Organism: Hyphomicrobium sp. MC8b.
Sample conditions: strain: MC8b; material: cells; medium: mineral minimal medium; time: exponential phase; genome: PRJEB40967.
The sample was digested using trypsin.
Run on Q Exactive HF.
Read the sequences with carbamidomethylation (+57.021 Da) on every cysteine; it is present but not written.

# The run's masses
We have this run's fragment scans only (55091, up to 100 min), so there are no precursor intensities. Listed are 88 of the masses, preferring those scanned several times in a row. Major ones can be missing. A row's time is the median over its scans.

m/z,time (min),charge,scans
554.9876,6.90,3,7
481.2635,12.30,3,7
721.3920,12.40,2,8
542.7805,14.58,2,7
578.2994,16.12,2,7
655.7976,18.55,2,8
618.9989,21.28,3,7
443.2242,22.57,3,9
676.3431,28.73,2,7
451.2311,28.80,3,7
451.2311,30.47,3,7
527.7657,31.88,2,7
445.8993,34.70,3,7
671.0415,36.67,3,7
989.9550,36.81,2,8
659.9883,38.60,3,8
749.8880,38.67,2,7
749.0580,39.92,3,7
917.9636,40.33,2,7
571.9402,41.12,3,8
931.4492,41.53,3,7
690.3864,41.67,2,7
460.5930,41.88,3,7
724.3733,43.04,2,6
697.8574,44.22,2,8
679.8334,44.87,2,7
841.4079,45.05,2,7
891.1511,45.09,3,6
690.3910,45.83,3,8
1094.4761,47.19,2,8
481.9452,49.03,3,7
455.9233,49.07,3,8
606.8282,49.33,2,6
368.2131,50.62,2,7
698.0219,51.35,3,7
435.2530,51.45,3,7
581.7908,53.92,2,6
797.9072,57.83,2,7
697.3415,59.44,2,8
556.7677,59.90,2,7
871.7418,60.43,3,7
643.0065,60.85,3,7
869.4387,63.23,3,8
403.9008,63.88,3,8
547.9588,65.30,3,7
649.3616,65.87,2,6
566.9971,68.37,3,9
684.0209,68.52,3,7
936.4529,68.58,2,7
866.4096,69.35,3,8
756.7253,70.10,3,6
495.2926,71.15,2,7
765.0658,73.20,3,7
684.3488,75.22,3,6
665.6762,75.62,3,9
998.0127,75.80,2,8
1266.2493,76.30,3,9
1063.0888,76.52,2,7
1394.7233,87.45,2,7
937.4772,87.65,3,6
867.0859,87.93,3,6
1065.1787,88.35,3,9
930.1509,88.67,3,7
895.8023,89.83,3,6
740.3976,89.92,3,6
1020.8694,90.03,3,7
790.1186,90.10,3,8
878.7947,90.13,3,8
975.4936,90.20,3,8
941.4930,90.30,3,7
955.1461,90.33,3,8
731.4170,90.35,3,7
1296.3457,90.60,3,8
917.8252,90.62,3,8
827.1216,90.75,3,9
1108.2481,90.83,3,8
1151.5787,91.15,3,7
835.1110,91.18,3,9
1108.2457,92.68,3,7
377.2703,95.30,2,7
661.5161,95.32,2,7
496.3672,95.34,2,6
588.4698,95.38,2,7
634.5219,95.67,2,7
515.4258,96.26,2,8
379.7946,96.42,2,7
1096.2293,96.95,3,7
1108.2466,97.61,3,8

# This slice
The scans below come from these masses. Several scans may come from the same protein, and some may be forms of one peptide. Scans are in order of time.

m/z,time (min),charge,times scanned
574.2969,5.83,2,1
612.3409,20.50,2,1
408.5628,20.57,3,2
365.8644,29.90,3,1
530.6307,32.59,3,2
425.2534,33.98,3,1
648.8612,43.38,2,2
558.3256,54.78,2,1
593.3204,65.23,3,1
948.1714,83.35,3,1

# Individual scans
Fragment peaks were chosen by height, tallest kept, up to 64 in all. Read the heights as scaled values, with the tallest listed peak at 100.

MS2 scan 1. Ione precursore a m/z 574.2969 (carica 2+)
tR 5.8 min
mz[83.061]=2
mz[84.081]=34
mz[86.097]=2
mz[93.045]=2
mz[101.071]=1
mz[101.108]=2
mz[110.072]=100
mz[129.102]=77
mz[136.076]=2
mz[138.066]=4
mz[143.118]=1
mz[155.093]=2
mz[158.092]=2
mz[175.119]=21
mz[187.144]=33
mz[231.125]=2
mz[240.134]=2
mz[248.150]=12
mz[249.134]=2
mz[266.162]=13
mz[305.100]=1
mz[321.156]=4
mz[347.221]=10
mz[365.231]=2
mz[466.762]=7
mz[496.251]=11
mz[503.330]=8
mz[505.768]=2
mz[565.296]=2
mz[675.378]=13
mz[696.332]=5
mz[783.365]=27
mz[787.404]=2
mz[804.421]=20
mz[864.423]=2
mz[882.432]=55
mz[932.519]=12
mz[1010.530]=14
Call: HKVSAT(+27.99)GTYR
Probability correct: 85%
Annotated peaks: 175.119 (y1) | 496.251 (y4) | 696.332 (y6) | 783.365 (y7) | 882.432 (y8) | 1010.530 (y9) | 505.768 (y9(2+)) | 266.162 (b2) | 365.231 (b3) | 158.092 (y1-17) | 321.156 (y2-17) | 864.423 (y8-18) | 248.150 (b2-18) | 249.134 (b2-17) | 347.221 (b3-18) | 565.296 (p-18(2+)) | 84.081 (imm K-17) | 101.108 (imm K) | 110.072 (imm H) | 136.076 (imm Y)

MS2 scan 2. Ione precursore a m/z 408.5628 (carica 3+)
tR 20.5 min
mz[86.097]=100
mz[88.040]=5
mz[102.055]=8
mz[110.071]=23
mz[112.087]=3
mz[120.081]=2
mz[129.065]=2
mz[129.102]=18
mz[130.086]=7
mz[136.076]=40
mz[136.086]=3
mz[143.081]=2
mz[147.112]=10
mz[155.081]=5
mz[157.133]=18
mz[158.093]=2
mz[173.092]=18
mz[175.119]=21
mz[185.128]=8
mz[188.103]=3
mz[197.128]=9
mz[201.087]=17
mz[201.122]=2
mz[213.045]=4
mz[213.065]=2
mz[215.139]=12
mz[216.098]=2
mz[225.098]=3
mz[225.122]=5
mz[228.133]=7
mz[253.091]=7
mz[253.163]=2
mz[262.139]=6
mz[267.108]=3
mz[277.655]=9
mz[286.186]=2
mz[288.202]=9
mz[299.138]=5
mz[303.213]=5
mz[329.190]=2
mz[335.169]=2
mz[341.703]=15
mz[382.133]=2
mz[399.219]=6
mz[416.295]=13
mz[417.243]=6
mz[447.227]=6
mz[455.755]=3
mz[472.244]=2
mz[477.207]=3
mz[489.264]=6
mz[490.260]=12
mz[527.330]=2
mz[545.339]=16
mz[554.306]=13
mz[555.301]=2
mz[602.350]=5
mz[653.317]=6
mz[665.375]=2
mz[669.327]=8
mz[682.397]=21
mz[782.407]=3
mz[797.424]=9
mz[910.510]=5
Call: LAELDHEIRK
Probability correct: 99%
Protein: Isoleucine--tRNA ligase (ileS, A0A1I7NLR8, Hyphomicrobium facile)
Annotated peaks: 147.112 (y1) | 303.213 (y2) | 416.295 (y3) | 545.339 (y4) | 682.397 (y5) | 341.703 (y5(2+)) | 797.424 (y6) | 399.219 (y6(2+)) | 910.510 (y7) | 455.755 (y7(2+)) | 185.128 (b2) | 129.102 (y1-18) | 130.086 (y1-17) | 286.186 (y2-17) | 527.330 (y4-18) | 665.375 (y5-17) | 157.133 (a2) | 173.092 (int(AE-28)) | 201.087 (int(AE)) | 225.098 (int(DH-28)) | 253.091 (int(DH)) | 267.108 (int(HE)) | 382.133 (int(DHE)) | 86.097 (imm L/I) | 88.040 (imm D) | 102.055 (imm E) | 110.071 (imm H) | 112.087 (imm R-17)

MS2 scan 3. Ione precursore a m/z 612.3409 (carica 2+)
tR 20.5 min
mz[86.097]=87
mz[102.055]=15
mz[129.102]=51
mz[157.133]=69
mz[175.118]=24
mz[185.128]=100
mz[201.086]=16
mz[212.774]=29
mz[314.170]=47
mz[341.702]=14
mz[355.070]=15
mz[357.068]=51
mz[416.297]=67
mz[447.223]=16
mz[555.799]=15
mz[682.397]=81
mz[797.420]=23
Same neutral mass as scan 2, at another charge and at about the same time. The peaks in common include scan 2's b2, y3, y5, y5(2+) and y6.
Call: LAELDHEIRK
Probability correct: 99%
Protein: Isoleucine--tRNA ligase (ileS, A0A1I7NLR8, Hyphomicrobium facile)
Annotated peaks: 416.297 (y3) | 682.397 (y5) | 341.702 (y5(2+)) | 797.420 (y6) | 555.799 (y9(2+)) | 185.128 (b2) | 314.170 (b3) | 129.102 (y1-18) | 157.133 (a2) | 201.086 (int(AE)) | 86.097 (imm L/I) | 102.055 (imm E)

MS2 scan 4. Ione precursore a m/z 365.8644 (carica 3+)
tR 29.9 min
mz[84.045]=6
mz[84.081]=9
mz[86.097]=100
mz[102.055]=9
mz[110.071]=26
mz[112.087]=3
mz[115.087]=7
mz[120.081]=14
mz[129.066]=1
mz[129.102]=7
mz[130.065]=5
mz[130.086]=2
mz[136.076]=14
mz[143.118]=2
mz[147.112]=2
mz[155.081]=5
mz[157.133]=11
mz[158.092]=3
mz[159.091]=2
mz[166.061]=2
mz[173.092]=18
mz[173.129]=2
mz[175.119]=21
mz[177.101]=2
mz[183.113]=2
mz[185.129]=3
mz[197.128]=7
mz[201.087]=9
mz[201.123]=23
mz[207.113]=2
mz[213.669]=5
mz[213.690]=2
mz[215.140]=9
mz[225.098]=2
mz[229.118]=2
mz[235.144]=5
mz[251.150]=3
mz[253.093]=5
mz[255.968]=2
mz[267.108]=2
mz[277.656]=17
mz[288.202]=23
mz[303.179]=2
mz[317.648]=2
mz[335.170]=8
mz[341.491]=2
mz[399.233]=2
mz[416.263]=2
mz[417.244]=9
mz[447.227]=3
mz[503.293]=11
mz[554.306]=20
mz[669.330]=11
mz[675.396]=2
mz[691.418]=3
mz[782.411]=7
Against scan 2, this peptide measures about 128.10 Da lighter. Shared peaks include that scan's b2. Moved by the same mass, divided by the ion's charge: scan 2's y2 to 175.119 (y1 here), y3 to 288.202 (y2 here), y4 to 417.244 (y3 here), y5 to 554.306 (y4 here), y5(2+) to 277.656 (y4(2+) here).
Call: LAELDHEIR
Probability correct: 99%
Protein: Isoleucine--tRNA ligase (ileS, A0A1I7NLR8, Hyphomicrobium facile)
Annotated peaks: 175.119 (y1) | 288.202 (y2) | 417.244 (y3) | 554.306 (y4) | 277.656 (y4(2+)) | 669.330 (y5) | 335.170 (y5(2+)) | 782.411 (y6) | 185.129 (b2) | 158.092 (y1-17) | 399.233 (y3-18) | 447.227 (y7-18(2+)) | 157.133 (a2) | 173.092 (int(AE-28)) | 201.087 (int(AE)) | 201.123 (int(LD-28)) | 225.098 (int(DH-28)) | 229.118 (int(LD)) | 253.093 (int(DH)) | 267.108 (int(HE)) | 84.045 (imm E-18) | 86.097 (imm L/I) | 102.055 (imm E) | 110.071 (imm H) | 112.087 (imm R-17)

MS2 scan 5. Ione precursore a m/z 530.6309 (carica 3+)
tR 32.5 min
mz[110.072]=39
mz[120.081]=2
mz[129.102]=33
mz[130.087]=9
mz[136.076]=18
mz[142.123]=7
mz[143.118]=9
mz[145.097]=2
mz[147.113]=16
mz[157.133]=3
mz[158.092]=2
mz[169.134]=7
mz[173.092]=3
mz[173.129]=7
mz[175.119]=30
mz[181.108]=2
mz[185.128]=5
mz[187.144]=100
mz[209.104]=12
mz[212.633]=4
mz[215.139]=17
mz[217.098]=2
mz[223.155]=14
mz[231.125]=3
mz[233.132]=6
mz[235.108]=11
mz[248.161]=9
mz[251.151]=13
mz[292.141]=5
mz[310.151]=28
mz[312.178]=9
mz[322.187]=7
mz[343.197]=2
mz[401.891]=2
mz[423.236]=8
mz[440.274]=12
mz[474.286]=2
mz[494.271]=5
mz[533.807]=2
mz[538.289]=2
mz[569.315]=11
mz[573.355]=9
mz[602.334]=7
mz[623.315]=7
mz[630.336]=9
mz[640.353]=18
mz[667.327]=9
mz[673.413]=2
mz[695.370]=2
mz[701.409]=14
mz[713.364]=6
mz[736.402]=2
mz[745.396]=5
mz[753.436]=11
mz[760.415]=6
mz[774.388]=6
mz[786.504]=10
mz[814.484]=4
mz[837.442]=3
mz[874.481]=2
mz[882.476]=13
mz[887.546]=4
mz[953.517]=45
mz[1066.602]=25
Call: TITAHLAELAEKHR
Probability correct: 99%
Protein: DUF465 domain-containing protein (SAMN04488557_2633, A0A1I7NM08, Hyphomicrobium facile)
Annotated peaks: 175.119 (y1) | 312.178 (y2) | 440.274 (y3) | 569.315 (y4) | 640.353 (y5) | 753.436 (y6) | 882.476 (y7) | 953.517 (y8) | 1066.602 (y9) | 533.807 (y9(2+)) | 602.334 (y10(2+)) | 215.139 (b2) | 837.442 (b8) | 158.092 (y1-17) | 187.144 (a2) | 145.097 (int(TA-28)) | 157.133 (int(LA-28)) | 173.092 (int(TA)) | 181.108 (int(AH-28)) | 185.128 (int(LA)) | 209.104 (int(AH)) | 223.155 (int(HL-28)) | 251.151 (int(HL)) | 292.141 (int(TAH-18)) | 310.151 (int(TAH)) | 322.187 (int(AHL)) | 423.236 (int(ITAH)) | 110.072 (imm H)

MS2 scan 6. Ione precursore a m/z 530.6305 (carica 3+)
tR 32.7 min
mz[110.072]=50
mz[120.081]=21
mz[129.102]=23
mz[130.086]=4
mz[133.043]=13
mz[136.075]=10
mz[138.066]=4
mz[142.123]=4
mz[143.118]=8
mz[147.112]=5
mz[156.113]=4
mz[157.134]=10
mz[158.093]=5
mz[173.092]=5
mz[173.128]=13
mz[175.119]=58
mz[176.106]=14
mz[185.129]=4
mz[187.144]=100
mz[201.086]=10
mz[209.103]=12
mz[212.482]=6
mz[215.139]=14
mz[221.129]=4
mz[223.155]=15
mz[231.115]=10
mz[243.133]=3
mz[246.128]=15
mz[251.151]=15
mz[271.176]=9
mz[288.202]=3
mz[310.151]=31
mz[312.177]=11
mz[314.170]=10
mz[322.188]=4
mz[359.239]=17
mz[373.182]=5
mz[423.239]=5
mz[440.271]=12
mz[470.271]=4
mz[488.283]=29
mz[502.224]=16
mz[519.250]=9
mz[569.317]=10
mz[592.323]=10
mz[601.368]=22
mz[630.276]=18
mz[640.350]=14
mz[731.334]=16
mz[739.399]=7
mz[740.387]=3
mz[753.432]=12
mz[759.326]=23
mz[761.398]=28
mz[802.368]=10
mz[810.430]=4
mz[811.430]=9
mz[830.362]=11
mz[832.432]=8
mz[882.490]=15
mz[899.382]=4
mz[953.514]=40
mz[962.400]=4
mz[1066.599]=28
Same precursor as scan 5 and at about the same time. Recurring here: that scan's y1, y2, y3, y4, y5, y6, y8 and y9.
Call: TITAHLAELAEKHR
Probability correct: 99%
Protein: DUF465 domain-containing protein (SAMN04488557_2633, A0A1I7NM08, Hyphomicrobium facile)
Annotated peaks: 175.119 (y1) | 312.177 (y2) | 440.271 (y3) | 569.317 (y4) | 640.350 (y5) | 753.432 (y6) | 953.514 (y8) | 1066.599 (y9) | 215.139 (b2) | 158.093 (y1-17) | 187.144 (a2) | 157.134 (int(LA-28)) | 173.092 (int(TA)) | 185.129 (int(LA)) | 201.086 (int(AE)) | 209.103 (int(AH)) | 223.155 (int(HL-28)) | 243.133 (int(EL)) | 251.151 (int(HL)) | 310.151 (int(TAH)) | 314.170 (int(LAE)) | 322.188 (int(AHL)) | 110.072 (imm H)

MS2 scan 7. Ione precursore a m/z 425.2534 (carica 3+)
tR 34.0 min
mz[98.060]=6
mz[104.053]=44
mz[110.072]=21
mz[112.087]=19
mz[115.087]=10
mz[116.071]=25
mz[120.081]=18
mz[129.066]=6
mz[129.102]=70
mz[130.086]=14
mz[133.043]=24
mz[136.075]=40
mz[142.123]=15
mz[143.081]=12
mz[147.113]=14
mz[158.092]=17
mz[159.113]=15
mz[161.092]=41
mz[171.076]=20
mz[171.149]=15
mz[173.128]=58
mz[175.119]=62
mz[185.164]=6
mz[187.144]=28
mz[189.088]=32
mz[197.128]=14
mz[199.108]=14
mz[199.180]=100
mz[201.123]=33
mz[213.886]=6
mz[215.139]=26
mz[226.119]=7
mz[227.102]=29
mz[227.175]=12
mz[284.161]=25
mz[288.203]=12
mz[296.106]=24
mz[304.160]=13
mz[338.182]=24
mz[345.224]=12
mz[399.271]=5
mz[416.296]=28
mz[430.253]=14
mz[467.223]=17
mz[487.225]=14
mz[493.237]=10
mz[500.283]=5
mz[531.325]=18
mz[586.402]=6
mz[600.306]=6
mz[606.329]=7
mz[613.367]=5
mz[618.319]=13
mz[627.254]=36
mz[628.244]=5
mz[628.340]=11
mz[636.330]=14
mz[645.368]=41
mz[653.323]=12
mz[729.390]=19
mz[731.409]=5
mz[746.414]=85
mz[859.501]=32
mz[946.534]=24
Call: IITSLTNDR(+14.02)VK
Probability correct: 85%
Annotated peaks: 147.113 (y1) | 416.296 (y3) | 531.325 (y4) | 645.368 (y5) | 746.414 (y6) | 859.501 (y7) | 430.253 (y7(2+)) | 946.534 (y8) | 227.175 (b2) | 129.102 (y1-18) | 130.086 (y1-17) | 399.271 (y3-17) | 628.340 (y5-17) | 729.390 (y6-17) | 199.180 (a2)

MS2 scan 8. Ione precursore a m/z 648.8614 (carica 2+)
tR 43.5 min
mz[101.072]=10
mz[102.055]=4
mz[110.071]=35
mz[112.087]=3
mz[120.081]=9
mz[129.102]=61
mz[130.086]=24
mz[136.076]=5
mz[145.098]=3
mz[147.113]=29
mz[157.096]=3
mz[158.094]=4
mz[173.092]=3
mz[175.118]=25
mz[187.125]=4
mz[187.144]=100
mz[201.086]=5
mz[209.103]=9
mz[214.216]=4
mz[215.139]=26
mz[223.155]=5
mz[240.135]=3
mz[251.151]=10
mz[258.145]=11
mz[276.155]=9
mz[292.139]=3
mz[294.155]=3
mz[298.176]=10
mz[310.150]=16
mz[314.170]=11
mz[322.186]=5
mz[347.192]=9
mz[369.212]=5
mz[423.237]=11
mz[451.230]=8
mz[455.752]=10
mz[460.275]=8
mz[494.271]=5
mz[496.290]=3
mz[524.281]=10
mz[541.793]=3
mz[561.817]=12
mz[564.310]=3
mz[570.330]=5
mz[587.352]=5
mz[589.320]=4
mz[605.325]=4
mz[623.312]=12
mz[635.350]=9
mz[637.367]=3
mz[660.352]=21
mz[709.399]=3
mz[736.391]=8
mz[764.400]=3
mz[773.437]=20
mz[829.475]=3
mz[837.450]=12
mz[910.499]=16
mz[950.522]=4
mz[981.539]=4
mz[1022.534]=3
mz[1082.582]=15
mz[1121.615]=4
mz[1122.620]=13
Relative to scan 6, this peptide measures about 293.16 Da lighter. Recurring here: that scan's b2. Shifted by that mass: scan 6's y3 to 147.113 (y1 here), y4 to 276.155 (y2 here), y5 to 347.192 (y3 here), y6 to 460.275 (y4 here), y8 to 660.352 (y6 here).
Call: TITAHLAELAEK
Probability correct: 99%
Protein: DUF465 domain-containing protein (SAMN04488557_2633, A0A1I7NM08, Hyphomicrobium facile)
Annotated peaks: 147.113 (y1) | 276.155 (y2) | 347.192 (y3) | 460.275 (y4) | 589.320 (y5) | 660.352 (y6) | 773.437 (y7) | 910.499 (y8) | 455.752 (y8(2+)) | 981.539 (y9) | 1082.582 (y10) | 541.793 (y10(2+)) | 215.139 (b2) | 524.281 (b5) | 637.367 (b6) | 837.450 (b8) | 950.522 (b9) | 129.102 (y1-18) | 130.086 (y1-17) | 258.145 (y2-18) | 298.176 (b3-18) | 369.212 (b4-18) | 187.144 (a2) | 496.290 (a5) | 145.098 (int(TA-28)) | 173.092 (int(TA)) | 201.086 (int(AE)) | 209.103 (int(AH)) | 223.155 (int(HL-28)) | 251.151 (int(HL)) | 292.139 (int(TAH-18)) | 310.150 (int(TAH)) | 314.170 (int(LAE)) | 322.186 (int(AHL)) | 423.237 (int(ITAH)) | 451.230 (int(HLAE)) | 102.055 (imm E) | 110.071 (imm H)

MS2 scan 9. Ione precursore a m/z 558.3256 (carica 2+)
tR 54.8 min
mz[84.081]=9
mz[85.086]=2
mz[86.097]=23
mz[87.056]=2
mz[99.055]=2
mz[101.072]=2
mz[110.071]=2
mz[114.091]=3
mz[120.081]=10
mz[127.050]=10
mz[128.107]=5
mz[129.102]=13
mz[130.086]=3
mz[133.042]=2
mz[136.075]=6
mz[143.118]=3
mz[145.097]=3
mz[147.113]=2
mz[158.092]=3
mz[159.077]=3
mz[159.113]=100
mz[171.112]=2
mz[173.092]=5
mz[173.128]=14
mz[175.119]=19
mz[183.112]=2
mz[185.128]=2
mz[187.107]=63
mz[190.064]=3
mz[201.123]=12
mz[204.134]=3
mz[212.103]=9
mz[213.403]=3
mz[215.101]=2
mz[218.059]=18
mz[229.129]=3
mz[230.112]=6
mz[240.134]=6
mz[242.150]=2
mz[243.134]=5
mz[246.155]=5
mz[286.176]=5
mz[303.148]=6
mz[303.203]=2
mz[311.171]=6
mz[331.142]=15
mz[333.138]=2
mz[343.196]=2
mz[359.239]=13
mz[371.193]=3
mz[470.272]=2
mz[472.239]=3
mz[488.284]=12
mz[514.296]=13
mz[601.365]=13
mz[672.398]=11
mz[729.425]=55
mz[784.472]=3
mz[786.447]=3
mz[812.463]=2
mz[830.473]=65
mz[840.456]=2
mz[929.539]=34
Call: SVVTGALEIAR
Probability correct: 99%
Protein: Isoleucine--tRNA ligase (ileS, A0A1I7NLR8, Hyphomicrobium facile)
Annotated peaks: 175.119 (y1) | 246.155 (y2) | 359.239 (y3) | 488.284 (y4) | 601.365 (y5) | 672.398 (y6) | 729.425 (y7) | 830.473 (y8) | 929.539 (y9) | 187.107 (b2) | 286.176 (b3) | 158.092 (y1-17) | 229.129 (y2-17) | 470.272 (y4-18) | 812.463 (y8-18) | 159.113 (a2) | 159.077 (int(TG)) | 173.128 (int(VT-28)) | 183.112 (int(VT-18)) | 185.128 (int(AL)) | 201.123 (int(VT)) | 212.103 (int(TGA-18)) | 230.112 (int(TGA)) | 242.150 (int(GAL)) | 243.134 (int(LE)) | 343.196 (int(TGAL)) | 371.193 (int(GALE)) | 86.097 (imm L/I)

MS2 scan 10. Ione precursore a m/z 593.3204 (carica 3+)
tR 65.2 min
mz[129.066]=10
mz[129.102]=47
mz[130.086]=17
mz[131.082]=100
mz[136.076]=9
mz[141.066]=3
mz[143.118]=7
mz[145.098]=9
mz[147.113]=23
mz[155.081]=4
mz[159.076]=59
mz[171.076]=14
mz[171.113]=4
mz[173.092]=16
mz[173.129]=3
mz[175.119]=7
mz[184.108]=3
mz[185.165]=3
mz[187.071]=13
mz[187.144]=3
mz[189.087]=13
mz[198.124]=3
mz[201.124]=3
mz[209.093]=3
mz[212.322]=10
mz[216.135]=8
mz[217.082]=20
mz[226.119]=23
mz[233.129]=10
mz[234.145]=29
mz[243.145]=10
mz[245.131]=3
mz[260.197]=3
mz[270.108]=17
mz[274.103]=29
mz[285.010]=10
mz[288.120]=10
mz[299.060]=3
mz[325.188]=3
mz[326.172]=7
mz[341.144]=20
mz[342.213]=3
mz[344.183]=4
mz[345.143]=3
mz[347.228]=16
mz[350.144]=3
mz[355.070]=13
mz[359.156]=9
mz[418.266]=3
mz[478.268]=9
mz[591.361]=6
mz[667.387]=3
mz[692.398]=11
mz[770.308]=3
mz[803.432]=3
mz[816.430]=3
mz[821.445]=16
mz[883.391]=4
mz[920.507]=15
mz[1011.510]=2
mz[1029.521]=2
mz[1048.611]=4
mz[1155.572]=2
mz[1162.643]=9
Call: SADATAVNKVETLMLSK
Probability correct: 90%
Protein: cAMP-binding domain of CRP or a regulatory subunit of cAMP-dependent protein kinases (SAMN04488557_0494, A0A1I7MVR6, Hyphomicrobium facile)
Annotated peaks: 147.113 (y1) | 234.145 (y2) | 347.228 (y3) | 478.268 (y4) | 591.361 (y5) | 692.398 (y6) | 821.445 (y7) | 920.507 (y8) | 1048.611 (y9) | 1162.643 (y10) | 159.076 (b2) | 274.103 (b3) | 345.143 (b4) | 816.430 (b16(2+)) | 129.102 (y1-18) | 130.086 (y1-17) | 216.135 (y2-18) | 803.432 (y7-18) | 141.066 (b2-18) | 131.082 (a2) | 143.118 (int(AV-28)) | 145.098 (int(AT-28)) | 155.081 (int(AT-18)) | 171.113 (int(AV)) | 173.092 (int(AT)) | 173.129 (int(LS-28)) | 187.071 (int(AD)) | 201.124 (int(LS)) | 243.145 (int(NK)) | 245.131 (int(LM)) | 270.108 (int(DAT-18)) | 288.120 (int(DAT)) | 326.172 (int(ETL-18)) | 342.213 (int(VNK)) | 344.183 (int(ETL)) | 359.156 (int(ADAT))

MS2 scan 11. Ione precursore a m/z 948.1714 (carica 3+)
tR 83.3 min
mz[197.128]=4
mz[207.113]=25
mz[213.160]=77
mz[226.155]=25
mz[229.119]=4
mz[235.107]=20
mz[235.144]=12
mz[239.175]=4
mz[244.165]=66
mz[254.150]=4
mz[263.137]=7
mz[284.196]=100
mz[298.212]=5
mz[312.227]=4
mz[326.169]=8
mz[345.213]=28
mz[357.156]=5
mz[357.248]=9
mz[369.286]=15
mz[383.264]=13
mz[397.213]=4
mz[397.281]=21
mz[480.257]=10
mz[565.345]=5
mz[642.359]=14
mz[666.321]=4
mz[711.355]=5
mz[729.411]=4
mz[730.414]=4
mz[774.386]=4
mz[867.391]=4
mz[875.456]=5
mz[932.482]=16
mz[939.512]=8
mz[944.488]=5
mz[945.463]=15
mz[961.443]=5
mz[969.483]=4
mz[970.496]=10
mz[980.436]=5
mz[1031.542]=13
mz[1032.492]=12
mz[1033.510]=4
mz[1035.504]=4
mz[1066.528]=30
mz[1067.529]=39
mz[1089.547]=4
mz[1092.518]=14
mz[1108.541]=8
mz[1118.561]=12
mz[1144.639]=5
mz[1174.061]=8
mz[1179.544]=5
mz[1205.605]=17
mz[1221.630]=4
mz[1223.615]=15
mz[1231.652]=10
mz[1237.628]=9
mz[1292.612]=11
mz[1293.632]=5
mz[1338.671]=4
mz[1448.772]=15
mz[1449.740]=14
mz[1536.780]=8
Call: VIALVYDFDGTLSPKPMQEYAFLPK
Probability correct: 90%
Annotated peaks: 244.165 (y2) | 357.248 (y3) | 1223.615 (y10) | 1448.772 (y12) | 875.456 (y15(2+)) | 1092.518 (y19(2+)) | 1174.061 (y20(2+)) | 213.160 (b2) | 284.196 (b3) | 397.281 (b4) | 226.155 (y2-18) | 1108.541 (y9-18) | 1205.605 (y10-18) | 369.286 (a4) | 207.113 (int(YA-28)) | 235.107 (int(YA)) | 235.144 (int(VY-28)) | 263.137 (int(VY)) | 298.212 (int(IAL)) | 357.156 (int(PMQ))

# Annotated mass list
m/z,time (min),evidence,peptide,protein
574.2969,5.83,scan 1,HKVSAT(+27.99)GTYR,-
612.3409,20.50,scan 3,LAELDHEIRK,ileS
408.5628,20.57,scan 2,LAELDHEIRK,ileS
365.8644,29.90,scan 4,LAELDHEIR,ileS
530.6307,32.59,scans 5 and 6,TITAHLAELAEKHR,DUF465 domain-containing protein (A0A1I7NM08)
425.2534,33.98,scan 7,IITSLTNDR(+14.02)VK,-
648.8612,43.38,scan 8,TITAHLAELAEK,DUF465 domain-containing protein (A0A1I7NM08)
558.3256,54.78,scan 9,SVVTGALEIAR,ileS
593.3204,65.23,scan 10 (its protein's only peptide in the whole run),SADATAVNKVETLMLSK,cAMP-binding domain of CRP or a regulatory subunit of cAMP-dependent protein kinases (A0A1I7MVR6) (rests on one peptide)
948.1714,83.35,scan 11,VIALVYDFDGTLSPKPMQEYAFLPK,-

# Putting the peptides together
- Scans 2, 3, 4 and 9: 3 peptides of Isoleucine--tRNA ligase (ileS, A0A1I7NLR8, Hyphomicrobium facile). These scans cover residues 807-816 and 930-940 of its 1048 residues.
- Scans 5, 6 and 8: 2 peptides of DUF465 domain-containing protein (SAMN04488557_2633, A0A1I7NM08, Hyphomicrobium facile). These scans cover residues 2-15 of its 58 residues.